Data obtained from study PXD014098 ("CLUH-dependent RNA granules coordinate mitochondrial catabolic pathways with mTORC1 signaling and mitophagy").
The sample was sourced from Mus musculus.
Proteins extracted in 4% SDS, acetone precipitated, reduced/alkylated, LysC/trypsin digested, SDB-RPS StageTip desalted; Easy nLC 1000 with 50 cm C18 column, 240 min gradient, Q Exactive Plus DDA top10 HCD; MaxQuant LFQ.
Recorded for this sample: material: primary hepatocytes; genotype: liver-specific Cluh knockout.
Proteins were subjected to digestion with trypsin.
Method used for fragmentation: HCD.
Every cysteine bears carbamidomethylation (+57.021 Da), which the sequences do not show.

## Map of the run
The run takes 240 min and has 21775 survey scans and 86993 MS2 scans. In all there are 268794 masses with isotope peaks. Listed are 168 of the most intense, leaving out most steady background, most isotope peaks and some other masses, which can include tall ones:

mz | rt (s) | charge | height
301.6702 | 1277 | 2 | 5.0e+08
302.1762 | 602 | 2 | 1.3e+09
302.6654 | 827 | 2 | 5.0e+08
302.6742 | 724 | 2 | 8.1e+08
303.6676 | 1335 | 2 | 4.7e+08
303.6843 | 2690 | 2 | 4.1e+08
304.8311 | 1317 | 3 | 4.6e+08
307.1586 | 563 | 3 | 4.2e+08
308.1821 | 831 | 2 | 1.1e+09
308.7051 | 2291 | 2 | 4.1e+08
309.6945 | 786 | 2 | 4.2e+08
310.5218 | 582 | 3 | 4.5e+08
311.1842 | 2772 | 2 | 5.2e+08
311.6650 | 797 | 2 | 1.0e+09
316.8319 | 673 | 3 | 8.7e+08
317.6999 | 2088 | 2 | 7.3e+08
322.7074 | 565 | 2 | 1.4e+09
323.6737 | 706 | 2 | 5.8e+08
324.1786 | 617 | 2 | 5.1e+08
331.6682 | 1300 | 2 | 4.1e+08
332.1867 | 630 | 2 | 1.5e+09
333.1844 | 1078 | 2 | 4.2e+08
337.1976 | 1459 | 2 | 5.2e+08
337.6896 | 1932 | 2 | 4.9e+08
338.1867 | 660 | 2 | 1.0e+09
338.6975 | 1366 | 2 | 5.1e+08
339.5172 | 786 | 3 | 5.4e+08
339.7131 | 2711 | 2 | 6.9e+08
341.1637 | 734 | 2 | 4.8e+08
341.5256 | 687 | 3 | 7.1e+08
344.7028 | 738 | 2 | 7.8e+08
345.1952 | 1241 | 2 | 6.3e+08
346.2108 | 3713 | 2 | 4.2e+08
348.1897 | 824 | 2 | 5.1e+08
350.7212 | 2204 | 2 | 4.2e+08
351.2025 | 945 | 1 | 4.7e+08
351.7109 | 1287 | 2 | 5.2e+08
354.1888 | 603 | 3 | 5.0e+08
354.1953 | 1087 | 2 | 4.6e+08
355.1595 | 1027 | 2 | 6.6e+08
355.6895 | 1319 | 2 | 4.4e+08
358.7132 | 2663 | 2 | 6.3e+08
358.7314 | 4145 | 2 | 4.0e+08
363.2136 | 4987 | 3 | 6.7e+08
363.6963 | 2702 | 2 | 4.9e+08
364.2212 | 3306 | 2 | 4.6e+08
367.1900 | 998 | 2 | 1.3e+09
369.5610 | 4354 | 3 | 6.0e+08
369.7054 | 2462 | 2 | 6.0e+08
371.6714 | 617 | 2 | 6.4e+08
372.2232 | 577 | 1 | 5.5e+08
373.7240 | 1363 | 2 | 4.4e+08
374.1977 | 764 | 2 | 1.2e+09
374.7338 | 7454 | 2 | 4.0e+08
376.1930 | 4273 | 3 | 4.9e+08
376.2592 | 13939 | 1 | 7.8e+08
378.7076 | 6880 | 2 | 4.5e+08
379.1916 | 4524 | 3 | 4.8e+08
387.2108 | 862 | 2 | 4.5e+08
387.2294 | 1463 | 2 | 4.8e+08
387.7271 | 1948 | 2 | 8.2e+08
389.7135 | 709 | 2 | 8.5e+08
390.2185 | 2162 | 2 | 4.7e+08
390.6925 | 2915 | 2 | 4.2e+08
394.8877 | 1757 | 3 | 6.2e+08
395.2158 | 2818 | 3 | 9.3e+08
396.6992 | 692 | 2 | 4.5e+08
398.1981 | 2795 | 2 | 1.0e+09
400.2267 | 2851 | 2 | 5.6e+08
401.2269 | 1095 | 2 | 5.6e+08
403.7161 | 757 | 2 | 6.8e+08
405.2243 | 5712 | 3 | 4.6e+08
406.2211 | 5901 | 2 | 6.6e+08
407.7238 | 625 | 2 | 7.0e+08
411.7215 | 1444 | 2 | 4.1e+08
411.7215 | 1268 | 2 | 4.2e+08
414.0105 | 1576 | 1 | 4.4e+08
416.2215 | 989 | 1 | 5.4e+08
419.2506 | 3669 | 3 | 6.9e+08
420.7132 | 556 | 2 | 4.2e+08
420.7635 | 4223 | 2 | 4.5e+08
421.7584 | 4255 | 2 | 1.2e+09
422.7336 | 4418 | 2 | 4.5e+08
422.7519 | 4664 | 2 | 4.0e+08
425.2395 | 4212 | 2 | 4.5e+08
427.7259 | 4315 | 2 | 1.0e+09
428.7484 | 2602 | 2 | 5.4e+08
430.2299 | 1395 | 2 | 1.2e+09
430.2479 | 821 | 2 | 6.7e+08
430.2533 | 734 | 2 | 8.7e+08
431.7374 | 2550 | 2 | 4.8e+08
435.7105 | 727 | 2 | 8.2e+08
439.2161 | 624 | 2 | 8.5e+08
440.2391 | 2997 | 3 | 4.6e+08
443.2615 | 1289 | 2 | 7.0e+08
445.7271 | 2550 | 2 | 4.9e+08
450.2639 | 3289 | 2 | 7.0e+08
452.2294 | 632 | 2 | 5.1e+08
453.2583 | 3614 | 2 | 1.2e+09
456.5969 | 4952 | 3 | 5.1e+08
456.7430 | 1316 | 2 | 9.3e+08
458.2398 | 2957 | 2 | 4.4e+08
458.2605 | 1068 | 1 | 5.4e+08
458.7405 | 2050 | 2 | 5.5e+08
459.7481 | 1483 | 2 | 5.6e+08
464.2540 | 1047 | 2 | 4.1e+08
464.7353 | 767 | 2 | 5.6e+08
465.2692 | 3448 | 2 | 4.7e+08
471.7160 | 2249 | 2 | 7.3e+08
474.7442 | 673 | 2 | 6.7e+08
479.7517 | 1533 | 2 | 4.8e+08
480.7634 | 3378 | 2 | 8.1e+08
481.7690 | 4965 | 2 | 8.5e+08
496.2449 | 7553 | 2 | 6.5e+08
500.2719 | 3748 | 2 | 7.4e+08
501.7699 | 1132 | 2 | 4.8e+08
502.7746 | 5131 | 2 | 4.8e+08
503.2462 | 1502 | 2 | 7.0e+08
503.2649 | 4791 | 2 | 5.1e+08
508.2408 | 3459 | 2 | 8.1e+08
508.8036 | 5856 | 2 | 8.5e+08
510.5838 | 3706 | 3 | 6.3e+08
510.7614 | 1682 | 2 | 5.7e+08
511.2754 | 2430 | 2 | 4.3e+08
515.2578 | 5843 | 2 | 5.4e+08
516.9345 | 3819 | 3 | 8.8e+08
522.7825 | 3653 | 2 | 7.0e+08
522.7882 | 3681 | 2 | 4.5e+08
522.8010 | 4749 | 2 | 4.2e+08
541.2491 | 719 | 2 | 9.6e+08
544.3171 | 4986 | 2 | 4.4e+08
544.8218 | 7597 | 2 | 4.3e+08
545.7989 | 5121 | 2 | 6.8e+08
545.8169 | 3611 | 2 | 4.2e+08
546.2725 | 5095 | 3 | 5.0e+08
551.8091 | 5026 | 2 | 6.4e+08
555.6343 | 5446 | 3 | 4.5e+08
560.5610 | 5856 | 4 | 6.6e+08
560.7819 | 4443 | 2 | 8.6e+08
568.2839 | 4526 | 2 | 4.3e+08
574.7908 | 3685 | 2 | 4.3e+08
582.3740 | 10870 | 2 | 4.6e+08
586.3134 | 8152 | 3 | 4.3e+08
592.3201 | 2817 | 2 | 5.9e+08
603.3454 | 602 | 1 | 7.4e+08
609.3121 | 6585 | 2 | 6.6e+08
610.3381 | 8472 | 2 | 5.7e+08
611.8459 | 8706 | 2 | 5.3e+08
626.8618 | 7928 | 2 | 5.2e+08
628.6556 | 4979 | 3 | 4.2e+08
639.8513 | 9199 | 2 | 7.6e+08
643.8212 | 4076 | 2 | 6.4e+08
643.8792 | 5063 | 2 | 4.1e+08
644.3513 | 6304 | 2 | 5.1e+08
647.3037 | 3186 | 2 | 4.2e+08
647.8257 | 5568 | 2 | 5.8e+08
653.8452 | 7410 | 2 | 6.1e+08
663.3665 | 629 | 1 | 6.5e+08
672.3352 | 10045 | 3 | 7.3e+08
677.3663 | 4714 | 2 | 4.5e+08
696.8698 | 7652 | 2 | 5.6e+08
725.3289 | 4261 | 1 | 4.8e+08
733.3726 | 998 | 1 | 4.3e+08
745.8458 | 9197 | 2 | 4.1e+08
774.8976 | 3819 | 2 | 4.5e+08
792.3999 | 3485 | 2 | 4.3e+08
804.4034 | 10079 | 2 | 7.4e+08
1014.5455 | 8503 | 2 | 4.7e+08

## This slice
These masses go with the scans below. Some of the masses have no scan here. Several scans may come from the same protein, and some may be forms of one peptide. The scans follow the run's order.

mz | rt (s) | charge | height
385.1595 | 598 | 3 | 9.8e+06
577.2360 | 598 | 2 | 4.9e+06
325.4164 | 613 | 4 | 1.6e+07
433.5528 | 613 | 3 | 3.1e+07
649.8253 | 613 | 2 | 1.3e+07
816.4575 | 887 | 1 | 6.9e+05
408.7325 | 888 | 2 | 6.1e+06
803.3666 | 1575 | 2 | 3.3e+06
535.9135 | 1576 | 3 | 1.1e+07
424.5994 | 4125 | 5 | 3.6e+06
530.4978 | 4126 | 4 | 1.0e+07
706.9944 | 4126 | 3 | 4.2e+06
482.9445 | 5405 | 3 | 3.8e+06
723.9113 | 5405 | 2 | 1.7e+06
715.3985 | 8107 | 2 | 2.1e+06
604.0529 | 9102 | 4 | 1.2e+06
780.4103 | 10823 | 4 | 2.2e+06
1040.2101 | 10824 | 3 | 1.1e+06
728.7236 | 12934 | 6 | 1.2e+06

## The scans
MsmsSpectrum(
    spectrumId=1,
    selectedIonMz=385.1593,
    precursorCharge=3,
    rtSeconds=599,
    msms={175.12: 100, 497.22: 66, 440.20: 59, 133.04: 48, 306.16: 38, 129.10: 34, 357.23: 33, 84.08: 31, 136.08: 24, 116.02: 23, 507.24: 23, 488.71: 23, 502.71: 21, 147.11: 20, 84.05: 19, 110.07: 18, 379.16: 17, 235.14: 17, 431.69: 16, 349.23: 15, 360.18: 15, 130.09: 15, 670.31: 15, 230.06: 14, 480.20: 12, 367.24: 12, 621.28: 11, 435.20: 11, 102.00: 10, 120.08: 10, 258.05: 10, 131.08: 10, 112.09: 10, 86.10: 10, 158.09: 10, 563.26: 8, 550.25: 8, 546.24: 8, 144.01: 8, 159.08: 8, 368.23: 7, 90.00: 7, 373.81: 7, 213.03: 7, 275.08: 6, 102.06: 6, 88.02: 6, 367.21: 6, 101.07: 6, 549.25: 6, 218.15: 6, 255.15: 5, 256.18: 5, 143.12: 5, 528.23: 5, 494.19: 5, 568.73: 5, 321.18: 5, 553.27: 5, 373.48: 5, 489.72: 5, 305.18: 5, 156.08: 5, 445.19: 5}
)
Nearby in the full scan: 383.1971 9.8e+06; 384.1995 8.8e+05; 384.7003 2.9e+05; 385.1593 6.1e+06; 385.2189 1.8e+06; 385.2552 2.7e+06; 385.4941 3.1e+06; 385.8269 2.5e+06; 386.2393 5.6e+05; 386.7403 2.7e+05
Explained peaks: 175.12 (y1 +R) | 306.16 (y2 +M) | 435.20 (y3 +E) | 563.26 (y4 +Q) | 360.18 (y5++ +R) | 440.20 (y6++ +C) | 497.22 (y7++ +N) | 275.08 (b2 +CN) | 158.09 (y1-NH3) | 546.24 (y4-NH3) | 431.69 (y6-NH3++) | 488.71 (y7-NH3++) | 258.05 (b2-NH3) | 133.04 (a1) | 379.16 (parent-H2O+++) | 84.05 (imm. E-H2O) | 101.07 (imm. Q) | 102.06 (imm. E) | 112.09 (imm. R-NH3)
ID: CNCRQEMR
Confidence in the match: 0.99
Protein: DnaJ homolog subfamily B member 11 (Dnajb11, Q99KV1)

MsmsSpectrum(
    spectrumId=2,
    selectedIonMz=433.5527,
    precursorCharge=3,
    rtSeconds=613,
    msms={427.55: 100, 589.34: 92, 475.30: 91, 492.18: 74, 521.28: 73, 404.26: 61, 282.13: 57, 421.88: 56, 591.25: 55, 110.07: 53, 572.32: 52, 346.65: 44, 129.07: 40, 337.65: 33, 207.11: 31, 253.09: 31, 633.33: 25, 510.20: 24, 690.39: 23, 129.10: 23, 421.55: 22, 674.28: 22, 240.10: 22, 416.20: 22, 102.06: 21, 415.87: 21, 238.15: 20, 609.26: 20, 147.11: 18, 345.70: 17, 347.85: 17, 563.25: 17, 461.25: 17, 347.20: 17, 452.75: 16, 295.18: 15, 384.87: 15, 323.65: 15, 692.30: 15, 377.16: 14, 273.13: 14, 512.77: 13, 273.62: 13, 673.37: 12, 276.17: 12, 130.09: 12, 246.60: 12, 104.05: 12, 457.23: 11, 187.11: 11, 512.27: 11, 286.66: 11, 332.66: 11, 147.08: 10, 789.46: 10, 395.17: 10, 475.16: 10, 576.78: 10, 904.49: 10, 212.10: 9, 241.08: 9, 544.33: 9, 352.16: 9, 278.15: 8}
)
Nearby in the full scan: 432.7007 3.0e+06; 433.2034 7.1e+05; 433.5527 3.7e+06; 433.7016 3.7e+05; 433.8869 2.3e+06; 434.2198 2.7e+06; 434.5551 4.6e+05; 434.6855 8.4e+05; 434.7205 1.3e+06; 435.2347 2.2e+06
Explained peaks: 147.11 (y1 +K) | 404.26 (y3 +TR) | 475.30 (y4 +A) | 238.15 (y4++) | 589.34 (y5 +N) | 295.18 (y5++) | 690.39 (y6 +T) | 345.70 (y6++) | 789.46 (y7 +V) | 904.49 (y8 +D) | 452.75 (y8++) | 521.28 (y9++ +H) | 347.85 (y9+++) | 395.17 (b3 +EQH) | 510.20 (b4 +D) | 609.26 (b5 +V) | 129.10 (y1-H2O) | 130.09 (y1-NH3) | 572.32 (y5-NH3) | 286.66 (y5-NH3++) | 673.37 (y6-NH3) | 512.27 (y9-H2O++) | 512.77 (y9-NH3++) | 240.10 (b2-H2O) | 241.08 (b2-NH3) | 377.16 (b3-H2O) | 492.18 (b4-H2O) | 246.60 (b4-H2O++) | 591.25 (b5-H2O) | 692.30 (b6-H2O) | 346.65 (b6-H2O++) | 102.06 (a1) | 427.55 (parent-H2O+++) | 253.09 (int. HD) | 352.16 (int. HDV) | 110.07 (imm. H)
ID: EQHDVTNATRK
Confidence in the match: 0.99
Protein: E3 UFM1-protein ligase 1 (Ufl1, Q8CCJ3)

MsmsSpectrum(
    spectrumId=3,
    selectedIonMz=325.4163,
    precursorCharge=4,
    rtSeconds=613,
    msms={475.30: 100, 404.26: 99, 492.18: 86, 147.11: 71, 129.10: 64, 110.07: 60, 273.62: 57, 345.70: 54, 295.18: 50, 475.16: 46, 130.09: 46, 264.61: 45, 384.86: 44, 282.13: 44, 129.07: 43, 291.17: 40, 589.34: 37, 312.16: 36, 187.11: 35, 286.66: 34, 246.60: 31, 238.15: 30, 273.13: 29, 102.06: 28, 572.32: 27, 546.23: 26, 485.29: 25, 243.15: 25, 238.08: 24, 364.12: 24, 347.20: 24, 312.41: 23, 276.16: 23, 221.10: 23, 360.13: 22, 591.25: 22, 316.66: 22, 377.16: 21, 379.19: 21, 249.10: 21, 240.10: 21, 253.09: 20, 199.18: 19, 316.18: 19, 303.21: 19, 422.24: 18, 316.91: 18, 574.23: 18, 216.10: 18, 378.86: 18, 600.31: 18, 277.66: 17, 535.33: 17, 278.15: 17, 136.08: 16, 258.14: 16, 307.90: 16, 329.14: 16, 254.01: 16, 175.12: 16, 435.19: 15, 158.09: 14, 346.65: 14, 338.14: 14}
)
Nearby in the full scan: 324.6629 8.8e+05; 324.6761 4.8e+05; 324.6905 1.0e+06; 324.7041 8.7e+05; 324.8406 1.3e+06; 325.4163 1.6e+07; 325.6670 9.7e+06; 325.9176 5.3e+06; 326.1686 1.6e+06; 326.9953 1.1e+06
The same neutral mass as scan 2, in a different charge state and at about the same time. Shared peaks include scan 2's y1, y3, y4, y4++, y5, y5++ and y6++.
Explained peaks: 147.11 (y1 +K) | 303.21 (y2 +R) | 404.26 (y3 +T) | 475.30 (y4 +A) | 238.15 (y4++) | 589.34 (y5 +N) | 295.18 (y5++) | 345.70 (y6++ +T) | 129.10 (y1-H2O) | 130.09 (y1-NH3) | 572.32 (y5-NH3) | 286.66 (y5-NH3++) | 240.10 (b2-H2O) | 377.16 (b3-H2O) | 492.18 (b4-H2O) | 246.60 (b4-H2O++) | 591.25 (b5-H2O) | 346.65 (b6-H2O++) | 102.06 (a1) | 216.10 (int. TN) | 253.09 (int. HD) | 110.07 (imm. H)
ID: EQHDVTNATRK
Confidence in the match: 0.99
Protein: E3 UFM1-protein ligase 1 (Ufl1, Q8CCJ3)

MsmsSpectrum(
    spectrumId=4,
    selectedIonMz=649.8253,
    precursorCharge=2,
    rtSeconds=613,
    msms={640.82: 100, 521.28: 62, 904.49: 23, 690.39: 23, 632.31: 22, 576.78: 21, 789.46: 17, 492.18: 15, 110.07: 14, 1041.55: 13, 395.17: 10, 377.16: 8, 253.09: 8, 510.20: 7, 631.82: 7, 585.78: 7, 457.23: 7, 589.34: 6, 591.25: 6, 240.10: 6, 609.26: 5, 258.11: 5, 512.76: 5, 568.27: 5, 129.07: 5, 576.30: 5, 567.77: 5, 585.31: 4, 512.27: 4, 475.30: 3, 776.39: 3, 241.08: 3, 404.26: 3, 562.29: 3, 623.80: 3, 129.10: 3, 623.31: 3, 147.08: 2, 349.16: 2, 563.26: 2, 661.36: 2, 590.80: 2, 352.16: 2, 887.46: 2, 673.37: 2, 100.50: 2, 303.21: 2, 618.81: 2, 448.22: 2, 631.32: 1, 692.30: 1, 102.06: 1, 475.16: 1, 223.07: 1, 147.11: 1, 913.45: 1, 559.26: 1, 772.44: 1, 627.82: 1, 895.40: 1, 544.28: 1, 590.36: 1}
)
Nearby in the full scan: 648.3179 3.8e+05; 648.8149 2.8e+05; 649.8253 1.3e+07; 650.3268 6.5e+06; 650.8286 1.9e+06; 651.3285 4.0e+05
Same neutral mass as scan 3, in a different charge state and at about the same time. The peaks in common include scan 3's y1, y2, y3, y4 and y5.
Explained peaks: 147.11 (y1 +K) | 303.21 (y2 +R) | 404.26 (y3 +T) | 475.30 (y4 +A) | 589.34 (y5 +N) | 690.39 (y6 +T) | 789.46 (y7 +V) | 904.49 (y8 +D) | 1041.55 (y9 +H) | 521.28 (y9++) | 585.31 (y10++ +Q) | 258.11 (b2 +EQ) | 395.17 (b3 +H) | 510.20 (b4 +D) | 609.26 (b5 +V) | 895.40 (b8 +TNA) | 576.78 (b10++ +TR) | 129.10 (y1-H2O) | 673.37 (y6-NH3) | 772.44 (y7-NH3) | 887.46 (y8-NH3) | 512.27 (y9-H2O++) | 512.76 (y9-NH3++) | 576.30 (y10-H2O++) | 240.10 (b2-H2O) | 241.08 (b2-NH3) | 377.16 (b3-H2O) | 492.18 (b4-H2O) | 591.25 (b5-H2O) | 692.30 (b6-H2O) | 567.77 (b10-H2O++) | 102.06 (a1) | 640.82 (parent-H2O++) | 253.09 (int. HD) | 352.16 (int. HDV) | 110.07 (imm. H) | 568.27 (b10-H2O++ 13C)
ID: EQHDVTNATRK
Confidence in the match: 0.99
Protein: E3 UFM1-protein ligase 1 (Ufl1, Q8CCJ3)

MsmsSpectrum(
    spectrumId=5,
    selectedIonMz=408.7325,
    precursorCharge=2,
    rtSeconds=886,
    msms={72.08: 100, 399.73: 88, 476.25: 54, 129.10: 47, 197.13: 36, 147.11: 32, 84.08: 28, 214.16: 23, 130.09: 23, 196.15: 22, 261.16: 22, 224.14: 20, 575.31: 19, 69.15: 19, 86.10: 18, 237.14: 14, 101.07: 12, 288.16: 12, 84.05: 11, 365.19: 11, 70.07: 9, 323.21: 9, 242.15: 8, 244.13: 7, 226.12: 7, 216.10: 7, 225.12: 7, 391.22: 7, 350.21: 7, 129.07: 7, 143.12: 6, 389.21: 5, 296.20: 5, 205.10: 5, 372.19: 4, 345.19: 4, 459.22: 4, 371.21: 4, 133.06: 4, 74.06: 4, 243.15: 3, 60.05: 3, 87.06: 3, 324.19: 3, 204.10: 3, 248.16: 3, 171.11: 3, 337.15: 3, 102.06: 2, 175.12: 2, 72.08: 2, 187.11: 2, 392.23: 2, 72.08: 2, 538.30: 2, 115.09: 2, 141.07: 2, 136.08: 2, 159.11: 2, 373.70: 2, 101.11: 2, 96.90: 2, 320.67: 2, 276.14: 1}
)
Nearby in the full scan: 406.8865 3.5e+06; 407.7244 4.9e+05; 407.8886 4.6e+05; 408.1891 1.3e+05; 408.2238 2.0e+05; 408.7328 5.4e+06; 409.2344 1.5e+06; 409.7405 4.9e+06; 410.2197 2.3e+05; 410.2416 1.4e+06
Explained peaks: 147.11 (y1 +K) | 261.16 (y2 +N) | 389.21 (y3 +Q) | 476.25 (y4 +S) | 575.31 (y5 +V) | 288.16 (y5++) | 242.15 (b2 +QL) | 129.10 (y1-H2O) | 130.09 (y1-NH3) | 243.15 (y2-H2O) | 244.13 (y2-NH3) | 371.21 (y3-H2O) | 372.19 (y3-NH3) | 459.22 (y4-NH3) | 224.14 (b2-H2O) | 225.12 (b2-NH3) | 323.21 (b3-H2O) | 324.19 (b3-NH3) | 538.30 (b5-H2O) | 101.07 (a1) | 214.16 (a2) | 399.73 (parent-H2O++) | 159.11 (int. VS-CO) | 187.11 (int. VS) | 216.10 (int. SQ) | 60.05 (imm. S) | 72.08 (imm. V) | 84.05 (imm. Q-NH3) | 84.08 (imm. K-NH3) | 86.10 (imm. L/I) | 87.06 (imm. N) | 101.11 (imm. K)
ID: QLVSQNK
Confidence in the match: 0.98
Protein: E3 UFM1-protein ligase 1 (Ufl1, Q8CCJ3)

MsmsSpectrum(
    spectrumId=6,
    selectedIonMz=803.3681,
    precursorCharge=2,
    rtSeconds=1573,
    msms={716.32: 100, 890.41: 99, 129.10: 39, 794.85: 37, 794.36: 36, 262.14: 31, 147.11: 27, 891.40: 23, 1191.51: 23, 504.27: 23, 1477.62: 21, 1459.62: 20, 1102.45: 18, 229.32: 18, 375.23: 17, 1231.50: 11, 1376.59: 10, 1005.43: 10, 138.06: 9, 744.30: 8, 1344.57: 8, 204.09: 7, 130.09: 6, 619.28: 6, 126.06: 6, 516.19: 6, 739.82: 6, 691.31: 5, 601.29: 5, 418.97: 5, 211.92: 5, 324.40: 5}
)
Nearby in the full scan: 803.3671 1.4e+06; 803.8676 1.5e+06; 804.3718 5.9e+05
Explained peaks: 147.11 (y1 +K) | 262.14 (y2 +D) | 375.23 (y3 +L) | 504.27 (y4 +E) | 619.28 (y5 +D) | 890.41 (y8 +PSS) | 1005.43 (y9 +D) | 1191.51 (y11 +GE) | 1376.59 (y13 +GQ) | 1477.62 (y14 +T) | 601.29 (b6) | 716.32 (b7 +D) | 1102.45 (b11) | 1231.50 (b12 +E) | 1344.57 (b13 +L) | 1459.62 (b14 +D) | 129.10 (y1-H2O) | 130.09 (y1-NH3) | 794.36 (parent-H2O++) | 794.85 (parent-NH3++) | 516.19 (int. PSSDE)
ID: KTGQGEDPSSDELDK
Confidence in the match: 0.99
Protein: E3 UFM1-protein ligase 1 (Ufl1, Q8CCJ3)

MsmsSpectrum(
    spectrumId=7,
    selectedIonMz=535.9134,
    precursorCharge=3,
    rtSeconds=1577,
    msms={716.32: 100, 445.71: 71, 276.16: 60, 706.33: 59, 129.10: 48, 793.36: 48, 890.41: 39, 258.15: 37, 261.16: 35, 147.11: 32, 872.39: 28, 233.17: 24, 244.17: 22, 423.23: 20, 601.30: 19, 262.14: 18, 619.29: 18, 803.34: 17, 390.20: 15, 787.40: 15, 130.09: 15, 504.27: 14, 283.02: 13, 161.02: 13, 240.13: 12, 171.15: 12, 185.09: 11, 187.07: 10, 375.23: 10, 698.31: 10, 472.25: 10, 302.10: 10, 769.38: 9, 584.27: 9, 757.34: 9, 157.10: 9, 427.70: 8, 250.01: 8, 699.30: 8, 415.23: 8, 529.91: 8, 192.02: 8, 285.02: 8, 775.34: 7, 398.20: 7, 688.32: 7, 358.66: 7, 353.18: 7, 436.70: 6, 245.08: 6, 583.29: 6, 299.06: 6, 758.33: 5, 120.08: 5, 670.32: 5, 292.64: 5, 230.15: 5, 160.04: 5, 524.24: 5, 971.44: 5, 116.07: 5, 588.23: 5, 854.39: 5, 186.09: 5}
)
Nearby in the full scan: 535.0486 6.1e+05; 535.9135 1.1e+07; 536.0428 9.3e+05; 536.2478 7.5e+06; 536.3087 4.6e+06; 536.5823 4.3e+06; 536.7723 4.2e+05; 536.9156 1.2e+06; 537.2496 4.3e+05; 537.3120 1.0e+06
The same neutral mass as scan 6, in a different charge state and at about the same time. The peaks in common include scan 6's b6, b7, y1, y2, y3, y4, y5 and y8.
Explained peaks: 147.11 (y1 +K) | 262.14 (y2 +D) | 375.23 (y3 +L) | 504.27 (y4 +E) | 619.29 (y5 +D) | 706.33 (y6 +S) | 793.36 (y7 +S) | 890.41 (y8 +P) | 445.71 (y8++) | 230.15 (b2 +KT) | 415.23 (b4 +GQ) | 472.25 (b5 +G) | 601.30 (b6 +E) | 716.32 (b7 +D) | 358.66 (b7++) | 129.10 (y1-H2O) | 130.09 (y1-NH3) | 688.32 (y6-H2O) | 775.34 (y7-H2O) | 436.70 (y8-H2O++) | 398.20 (b4-NH3) | 583.29 (b6-H2O) | 584.27 (b6-NH3) | 292.64 (b6-NH3++) | 698.31 (b7-H2O) | 529.91 (parent-H2O+++) | 157.10 (int. PS-CO) | 185.09 (int. PS) | 186.09 (int. GQ) | 187.07 (int. GE) | 245.08 (int. ED) | 302.10 (int. GED)
ID: KTGQGEDPSSDELDK
Confidence in the match: 0.99
Protein: E3 UFM1-protein ligase 1 (Ufl1, Q8CCJ3)

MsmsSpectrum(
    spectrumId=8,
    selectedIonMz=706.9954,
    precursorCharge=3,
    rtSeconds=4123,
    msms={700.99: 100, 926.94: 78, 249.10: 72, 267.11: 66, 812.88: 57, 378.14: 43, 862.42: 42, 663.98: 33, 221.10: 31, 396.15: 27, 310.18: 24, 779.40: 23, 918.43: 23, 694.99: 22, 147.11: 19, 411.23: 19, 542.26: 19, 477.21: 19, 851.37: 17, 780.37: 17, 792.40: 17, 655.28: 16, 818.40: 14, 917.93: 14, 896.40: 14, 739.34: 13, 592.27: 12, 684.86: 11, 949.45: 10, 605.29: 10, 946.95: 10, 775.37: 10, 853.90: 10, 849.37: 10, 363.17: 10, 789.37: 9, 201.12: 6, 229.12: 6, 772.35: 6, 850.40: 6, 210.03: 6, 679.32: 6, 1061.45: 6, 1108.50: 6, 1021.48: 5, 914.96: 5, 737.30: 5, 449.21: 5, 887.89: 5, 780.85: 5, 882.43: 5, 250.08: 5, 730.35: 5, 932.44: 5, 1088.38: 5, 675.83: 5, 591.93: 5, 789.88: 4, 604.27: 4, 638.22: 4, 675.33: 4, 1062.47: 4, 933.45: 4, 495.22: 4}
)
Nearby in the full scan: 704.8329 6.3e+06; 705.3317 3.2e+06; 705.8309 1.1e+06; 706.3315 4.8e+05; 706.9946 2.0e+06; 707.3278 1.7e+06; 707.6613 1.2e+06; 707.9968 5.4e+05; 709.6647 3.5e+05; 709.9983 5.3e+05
Explained peaks: 147.11 (y1 +K) | 310.18 (y2 +Y) | 411.23 (y3 +T) | 542.26 (y4 +M) | 679.32 (y5 +H) | 792.40 (y6 +L) | 1021.48 (y8 +ND) | 675.33 (y11++ +RDG) | 739.34 (y12++ +Q) | 812.88 (y13++ +F) | 862.42 (y14++ +V) | 926.94 (y15++ +E) | 663.98 (y16+++ +H) | 267.11 (b2 +EH) | 396.15 (b3 +E) | 495.22 (b4 +V) | 789.37 (b13++) | 730.35 (y12-H2O++) | 853.90 (y14-NH3++) | 917.93 (y15-H2O++) | 918.43 (y15-NH3++) | 249.10 (b2-H2O) | 378.14 (b3-H2O) | 477.21 (b4-H2O) | 655.28 (b11-H2O++) | 780.85 (b13-NH3++) | 896.40 (b15-H2O++) | 700.99 (parent-H2O+++) | 201.12 (int. EV-CO) | 229.12 (int. EV) | 675.83 (y11++ 13C)
ID: EHEVFQRDGNDLHMTYK
Confidence in the match: 0.99
Protein: DnaJ homolog subfamily A member 2 (Dnaja2, Q9QYJ0)

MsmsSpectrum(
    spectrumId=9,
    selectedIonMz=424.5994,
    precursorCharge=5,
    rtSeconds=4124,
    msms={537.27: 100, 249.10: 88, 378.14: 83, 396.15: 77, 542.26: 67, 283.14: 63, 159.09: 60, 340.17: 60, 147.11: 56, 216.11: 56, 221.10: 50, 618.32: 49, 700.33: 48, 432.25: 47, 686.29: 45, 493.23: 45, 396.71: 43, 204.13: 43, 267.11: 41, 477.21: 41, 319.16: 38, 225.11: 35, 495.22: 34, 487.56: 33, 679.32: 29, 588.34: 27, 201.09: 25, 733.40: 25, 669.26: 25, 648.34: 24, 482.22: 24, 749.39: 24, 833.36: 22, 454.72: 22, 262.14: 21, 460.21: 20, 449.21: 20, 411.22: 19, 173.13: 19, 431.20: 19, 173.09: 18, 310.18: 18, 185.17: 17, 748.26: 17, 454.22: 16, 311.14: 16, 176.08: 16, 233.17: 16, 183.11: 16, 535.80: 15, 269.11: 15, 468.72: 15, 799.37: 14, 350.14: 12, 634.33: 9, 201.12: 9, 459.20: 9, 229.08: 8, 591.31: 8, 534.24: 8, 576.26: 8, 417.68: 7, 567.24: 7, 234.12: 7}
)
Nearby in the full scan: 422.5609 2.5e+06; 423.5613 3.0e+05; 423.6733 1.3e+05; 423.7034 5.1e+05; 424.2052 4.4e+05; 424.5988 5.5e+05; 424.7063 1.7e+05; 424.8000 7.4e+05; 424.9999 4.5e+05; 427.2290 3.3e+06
Same neutral mass as scan 8, at another charge and at about the same time. Shared peaks include that scan's b2, b3, b4, y1, y2, y3, y4 and y5.
Explained peaks: 147.11 (y1 +K) | 310.18 (y2 +Y) | 411.22 (y3 +T) | 542.26 (y4 +M) | 679.32 (y5 +H) | 340.17 (y5++) | 396.71 (y6++ +L) | 454.22 (y7++ +D) | 493.23 (y12+++) | 267.11 (b2 +EH) | 396.15 (b3 +E) | 495.22 (b4 +V) | 249.10 (b2-H2O) | 378.14 (b3-H2O) | 477.21 (b4-H2O) | 454.72 (b7-H2O++)
ID: EHEVFQRDGNDLHMTYK
Confidence in the match: 0.99
Protein: DnaJ homolog subfamily A member 2 (Dnaja2, Q9QYJ0)

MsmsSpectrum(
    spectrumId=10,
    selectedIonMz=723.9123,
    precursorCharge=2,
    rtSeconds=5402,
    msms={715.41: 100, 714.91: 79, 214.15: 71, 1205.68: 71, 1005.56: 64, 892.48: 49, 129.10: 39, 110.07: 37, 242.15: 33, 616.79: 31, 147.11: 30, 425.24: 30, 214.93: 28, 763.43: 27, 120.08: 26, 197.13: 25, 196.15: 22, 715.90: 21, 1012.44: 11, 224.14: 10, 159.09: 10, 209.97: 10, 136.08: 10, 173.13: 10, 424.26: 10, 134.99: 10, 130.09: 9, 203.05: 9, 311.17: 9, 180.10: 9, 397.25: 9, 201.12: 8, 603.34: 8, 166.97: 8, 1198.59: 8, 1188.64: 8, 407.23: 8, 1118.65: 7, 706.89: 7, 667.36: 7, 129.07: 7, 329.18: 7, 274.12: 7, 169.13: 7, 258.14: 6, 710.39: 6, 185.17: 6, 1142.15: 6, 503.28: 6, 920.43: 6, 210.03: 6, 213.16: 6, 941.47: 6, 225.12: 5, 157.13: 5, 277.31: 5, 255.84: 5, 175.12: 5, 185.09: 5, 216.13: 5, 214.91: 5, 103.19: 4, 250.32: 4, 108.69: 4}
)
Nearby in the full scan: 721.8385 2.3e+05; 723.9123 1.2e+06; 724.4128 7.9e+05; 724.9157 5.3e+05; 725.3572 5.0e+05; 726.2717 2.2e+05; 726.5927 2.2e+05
Explained peaks: 147.11 (y1 +K) | 763.43 (y7) | 892.48 (y8 +E) | 1005.56 (y9 +L) | 503.28 (y9++) | 1118.65 (y10 +I) | 1205.68 (y11 +S) | 603.34 (y11++) | 242.15 (b2 +QI) | 329.18 (b3 +S) | 129.10 (y1-H2O) | 130.09 (y1-NH3) | 1188.64 (y11-NH3) | 224.14 (b2-H2O) | 225.12 (b2-NH3) | 311.17 (b3-H2O) | 424.26 (b4-H2O) | 425.24 (b4-NH3) | 214.15 (a2) | 714.91 (parent-H2O++) | 173.13 (int. IS-CO) | 201.12 (int. IS) | 216.13 (int. SK) | 715.41 (parent-H2O++ 13C)
ID: QISILESVNTSKK
Confidence in the match: 0.99
Protein: E3 UFM1-protein ligase 1 (Ufl1, Q8CCJ3)

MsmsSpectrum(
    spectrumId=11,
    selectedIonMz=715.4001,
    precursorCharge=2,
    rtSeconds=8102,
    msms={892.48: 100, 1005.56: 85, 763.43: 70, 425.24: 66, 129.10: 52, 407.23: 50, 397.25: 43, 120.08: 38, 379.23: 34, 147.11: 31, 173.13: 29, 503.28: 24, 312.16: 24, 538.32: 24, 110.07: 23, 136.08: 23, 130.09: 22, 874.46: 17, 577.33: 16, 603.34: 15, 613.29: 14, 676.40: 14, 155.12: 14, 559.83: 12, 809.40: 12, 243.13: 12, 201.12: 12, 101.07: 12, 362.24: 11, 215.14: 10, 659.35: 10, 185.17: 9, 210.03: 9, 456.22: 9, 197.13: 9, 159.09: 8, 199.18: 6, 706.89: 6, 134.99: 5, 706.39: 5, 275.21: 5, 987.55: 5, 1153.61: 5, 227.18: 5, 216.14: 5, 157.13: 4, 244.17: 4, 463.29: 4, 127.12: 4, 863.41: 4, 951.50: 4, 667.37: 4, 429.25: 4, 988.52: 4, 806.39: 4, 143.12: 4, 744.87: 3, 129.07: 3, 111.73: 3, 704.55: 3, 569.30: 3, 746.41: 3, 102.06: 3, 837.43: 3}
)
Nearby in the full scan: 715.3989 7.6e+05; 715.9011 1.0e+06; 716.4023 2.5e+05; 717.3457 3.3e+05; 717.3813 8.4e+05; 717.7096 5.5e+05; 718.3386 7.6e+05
Compared with scan 10, the neutral mass is about 17.02 Da lighter. The peaks in common include that scan's y1, y7, y8, y9, y9++ and y11++. Moved by the same mass: that scan's b3 to 312.16.
Explained peaks: 147.11 (y1 +K) | 275.21 (y2 +K) | 362.24 (y3 +S) | 463.29 (y4 +T) | 577.33 (y5 +N) | 676.40 (y6 +V) | 763.43 (y7 +S) | 892.48 (y8 +E) | 1005.56 (y9 +L) | 503.28 (y9++) | 559.83 (y10++ +I) | 603.34 (y11++ +S) | 312.16 (b3 +(-17.03)-QIS) | 425.24 (b4 +I) | 538.32 (b5 +L) | 667.37 (b6 +E) | 129.10 (y1-H2O) | 130.09 (y1-NH3) | 746.41 (y7-NH3) | 874.46 (y8-H2O) | 987.55 (y9-H2O) | 988.52 (y9-NH3) | 407.23 (b4-H2O) | 197.13 (a2) | 397.25 (a4) | 706.39 (parent-H2O++) | 706.89 (parent-NH3++) | 173.13 (int. IS-CO) | 199.18 (int. IL-CO) | 201.12 (int. IS) | 215.14 (int. LE-CO) | 216.14 (int. SK) | 227.18 (int. IL) | 243.13 (int. LE) | 101.07 (imm. Q) | 102.06 (imm. E)
ID: (-17.03)-QISILESVNTSKK
Confidence in the match: 0.99
Protein: E3 UFM1-protein ligase 1 (Ufl1, Q8CCJ3)

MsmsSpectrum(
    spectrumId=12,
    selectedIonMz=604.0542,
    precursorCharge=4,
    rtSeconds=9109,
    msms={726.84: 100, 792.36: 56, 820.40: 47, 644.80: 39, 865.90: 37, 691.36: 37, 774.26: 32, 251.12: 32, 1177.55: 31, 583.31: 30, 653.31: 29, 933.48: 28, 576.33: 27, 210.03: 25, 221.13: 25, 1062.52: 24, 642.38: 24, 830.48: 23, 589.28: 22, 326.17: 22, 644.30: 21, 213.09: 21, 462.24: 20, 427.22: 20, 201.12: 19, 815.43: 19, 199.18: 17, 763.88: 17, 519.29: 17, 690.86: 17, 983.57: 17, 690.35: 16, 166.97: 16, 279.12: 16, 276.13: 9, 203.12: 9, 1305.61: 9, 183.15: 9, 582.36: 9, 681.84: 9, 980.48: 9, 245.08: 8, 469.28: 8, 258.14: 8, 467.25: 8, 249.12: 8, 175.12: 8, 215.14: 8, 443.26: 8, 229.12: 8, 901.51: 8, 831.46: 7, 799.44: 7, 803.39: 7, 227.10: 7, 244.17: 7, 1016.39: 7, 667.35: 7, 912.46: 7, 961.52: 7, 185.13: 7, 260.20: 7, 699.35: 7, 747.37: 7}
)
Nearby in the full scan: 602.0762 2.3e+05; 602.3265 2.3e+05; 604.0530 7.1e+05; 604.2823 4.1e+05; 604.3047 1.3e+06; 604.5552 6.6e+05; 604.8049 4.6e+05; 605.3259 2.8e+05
Explained peaks: 576.33 (y4) | 691.36 (y5 +D) | 820.40 (y6 +E) | 933.48 (y7 +I) | 467.25 (y7++) | 1062.52 (y8 +E) | 1177.55 (y9 +D) | 589.28 (y9++) | 1305.61 (y10 +Q) | 653.31 (y10++) | 726.84 (y11++ +F) | 792.36 (y12++ +M) | 865.90 (y13++ +F) | 469.28 (b4) | 582.36 (b5 +I) | 830.48 (b7 +TF) | 961.52 (b8 +M) | 644.30 (y10-H2O++) | 644.80 (y10-NH3++) | 201.12 (int. DI-CO) | 213.09 (int. PD) | 215.14 (int. IT) | 221.13 (int. TF-CO) | 229.12 (int. DI) | 245.08 (int. DE) | 249.12 (int. TF) | 251.12 (int. FM-CO) | 276.13 (int. FQ) | 279.12 (int. FM) | 326.17 (int. PDI) | 427.22 (int. PDIT)
ID: KKPDITFMFQDEIEDCLRK
Confidence in the match: 0.99
Protein: E3 UFM1-protein ligase 1 (Ufl1, Q8CCJ3)

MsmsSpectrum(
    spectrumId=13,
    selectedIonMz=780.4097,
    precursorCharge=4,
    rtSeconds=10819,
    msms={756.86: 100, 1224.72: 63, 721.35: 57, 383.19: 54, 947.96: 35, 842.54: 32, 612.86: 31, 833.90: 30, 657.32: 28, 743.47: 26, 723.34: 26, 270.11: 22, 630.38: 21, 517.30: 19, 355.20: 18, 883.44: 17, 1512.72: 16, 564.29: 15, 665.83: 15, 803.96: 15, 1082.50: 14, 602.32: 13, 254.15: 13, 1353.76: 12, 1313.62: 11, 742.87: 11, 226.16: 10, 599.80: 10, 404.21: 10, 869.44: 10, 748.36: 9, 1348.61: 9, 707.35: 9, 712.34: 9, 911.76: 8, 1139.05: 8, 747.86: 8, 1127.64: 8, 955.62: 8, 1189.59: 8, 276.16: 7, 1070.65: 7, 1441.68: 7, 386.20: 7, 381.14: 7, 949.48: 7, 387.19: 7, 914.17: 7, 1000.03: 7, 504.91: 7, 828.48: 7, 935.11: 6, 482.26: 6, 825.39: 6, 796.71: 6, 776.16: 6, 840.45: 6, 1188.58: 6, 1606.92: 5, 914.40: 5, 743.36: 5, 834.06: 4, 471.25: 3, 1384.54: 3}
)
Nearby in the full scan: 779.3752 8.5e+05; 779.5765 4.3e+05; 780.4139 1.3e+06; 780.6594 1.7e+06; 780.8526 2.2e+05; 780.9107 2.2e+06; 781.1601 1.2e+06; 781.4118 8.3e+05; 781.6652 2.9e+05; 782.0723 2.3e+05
Explained peaks: 276.16 (y2 +EK) | 404.21 (y3 +Q) | 517.30 (y4 +L) | 630.38 (y5 +L) | 743.47 (y6 +L) | 842.54 (y7 +V) | 955.62 (y8 +I) | 1070.65 (y9 +D) | 1224.72 (y11 +PG) | 612.86 (y11++) | 1353.76 (y12 +E) | 1606.92 (y15 +PGV) | 803.96 (y15++) | 840.45 (b7) | 471.25 (b8++ +T) | 564.29 (b10++ +GE) | 599.80 (b11++ +A) | 1313.62 (b12 +D) | 657.32 (b12++) | 1441.68 (b13 +Q) | 721.35 (b13++) | 1512.72 (b14 +A) | 756.86 (b14++) | 504.91 (b14+++) | 833.90 (b16++ +PG) | 883.44 (b17++ +V) | 947.96 (b18++ +E) | 1082.50 (b21++ +PGD) | 1139.05 (b22++ +I) | 1188.58 (b23++ +V) | 386.20 (y3-H2O) | 387.19 (y3-NH3) | 712.34 (b13-H2O++) | 747.86 (b14-H2O++) | 748.36 (b14-NH3++) | 825.39 (b16-NH3++) | 776.16 (parent-NH3++++) | 254.15 (int. PGV) | 270.11 (int. PGD) | 383.19 (int. PGVE) | 482.26 (int. PGDIV)
ID: HGQRITFTGEADQAPGVEPGDIVLLLQEK
Confidence in the match: 0.99
Protein: DnaJ homolog subfamily A member 2 (Dnaja2, Q9QYJ0)

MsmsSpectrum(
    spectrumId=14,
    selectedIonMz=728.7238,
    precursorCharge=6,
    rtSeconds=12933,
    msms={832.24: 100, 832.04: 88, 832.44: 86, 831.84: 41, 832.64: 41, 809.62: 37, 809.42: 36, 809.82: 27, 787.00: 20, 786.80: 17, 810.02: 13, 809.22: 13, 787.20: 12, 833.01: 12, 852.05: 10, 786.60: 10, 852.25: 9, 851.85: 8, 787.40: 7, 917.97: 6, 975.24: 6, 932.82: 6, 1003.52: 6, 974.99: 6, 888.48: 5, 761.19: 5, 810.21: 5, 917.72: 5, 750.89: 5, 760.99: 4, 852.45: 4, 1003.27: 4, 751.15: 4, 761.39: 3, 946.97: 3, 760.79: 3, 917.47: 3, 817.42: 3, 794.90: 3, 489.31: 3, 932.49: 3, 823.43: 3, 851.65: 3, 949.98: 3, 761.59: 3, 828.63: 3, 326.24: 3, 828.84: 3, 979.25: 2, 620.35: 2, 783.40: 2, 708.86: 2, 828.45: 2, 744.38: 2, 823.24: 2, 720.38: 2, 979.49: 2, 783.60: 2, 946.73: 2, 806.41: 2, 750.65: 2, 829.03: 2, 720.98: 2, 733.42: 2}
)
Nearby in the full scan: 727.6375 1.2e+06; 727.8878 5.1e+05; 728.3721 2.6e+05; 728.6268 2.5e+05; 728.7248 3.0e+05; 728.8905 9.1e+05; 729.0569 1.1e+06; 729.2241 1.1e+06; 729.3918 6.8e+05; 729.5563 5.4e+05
Explained peaks: none made
ID: unknown

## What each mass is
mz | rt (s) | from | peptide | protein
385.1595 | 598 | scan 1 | CNCRQEMR | Dnajb11
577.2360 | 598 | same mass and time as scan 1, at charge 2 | CNCRQEMR | Dnajb11
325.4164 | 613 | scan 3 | EQHDVTNATRK | Ufl1
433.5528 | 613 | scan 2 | EQHDVTNATRK | Ufl1
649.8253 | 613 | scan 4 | EQHDVTNATRK | Ufl1
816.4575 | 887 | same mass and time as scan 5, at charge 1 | QLVSQNK | Ufl1
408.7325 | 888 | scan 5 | QLVSQNK | Ufl1
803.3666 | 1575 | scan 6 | KTGQGEDPSSDELDK | Ufl1
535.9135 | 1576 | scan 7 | KTGQGEDPSSDELDK | Ufl1
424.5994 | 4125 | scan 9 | EHEVFQRDGNDLHMTYK | Dnaja2
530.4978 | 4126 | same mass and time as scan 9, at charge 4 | EHEVFQRDGNDLHMTYK | Dnaja2
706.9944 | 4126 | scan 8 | EHEVFQRDGNDLHMTYK | Dnaja2
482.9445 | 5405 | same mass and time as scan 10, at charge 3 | QISILESVNTSKK | Ufl1
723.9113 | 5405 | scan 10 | QISILESVNTSKK | Ufl1
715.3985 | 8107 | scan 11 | (-17.03)-QISILESVNTSKK | Ufl1
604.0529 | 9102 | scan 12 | KKPDITFMFQDEIEDCLRK | Ufl1
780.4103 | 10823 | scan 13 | HGQRITFTGEADQAPGVEPGDIVLLLQEK | Dnaja2
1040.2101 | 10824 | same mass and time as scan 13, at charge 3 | HGQRITFTGEADQAPGVEPGDIVLLLQEK | Dnaja2
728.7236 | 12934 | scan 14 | unlabelled | -

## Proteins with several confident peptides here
- Scans 2, 3, 4, 5, 6, 7, 10, 11 and 12: 5 peptides of E3 UFM1-protein ligase 1 (Ufl1, Q8CCJ3). These scans cover residues 403-415, 470-488 and 737-769 of its 793 residues.
- Scans 8, 9 and 13: 2 peptides of DnaJ homolog subfamily A member 2 (Dnaja2, Q9QYJ0). These scans cover residues 227-272 of its 412 residues.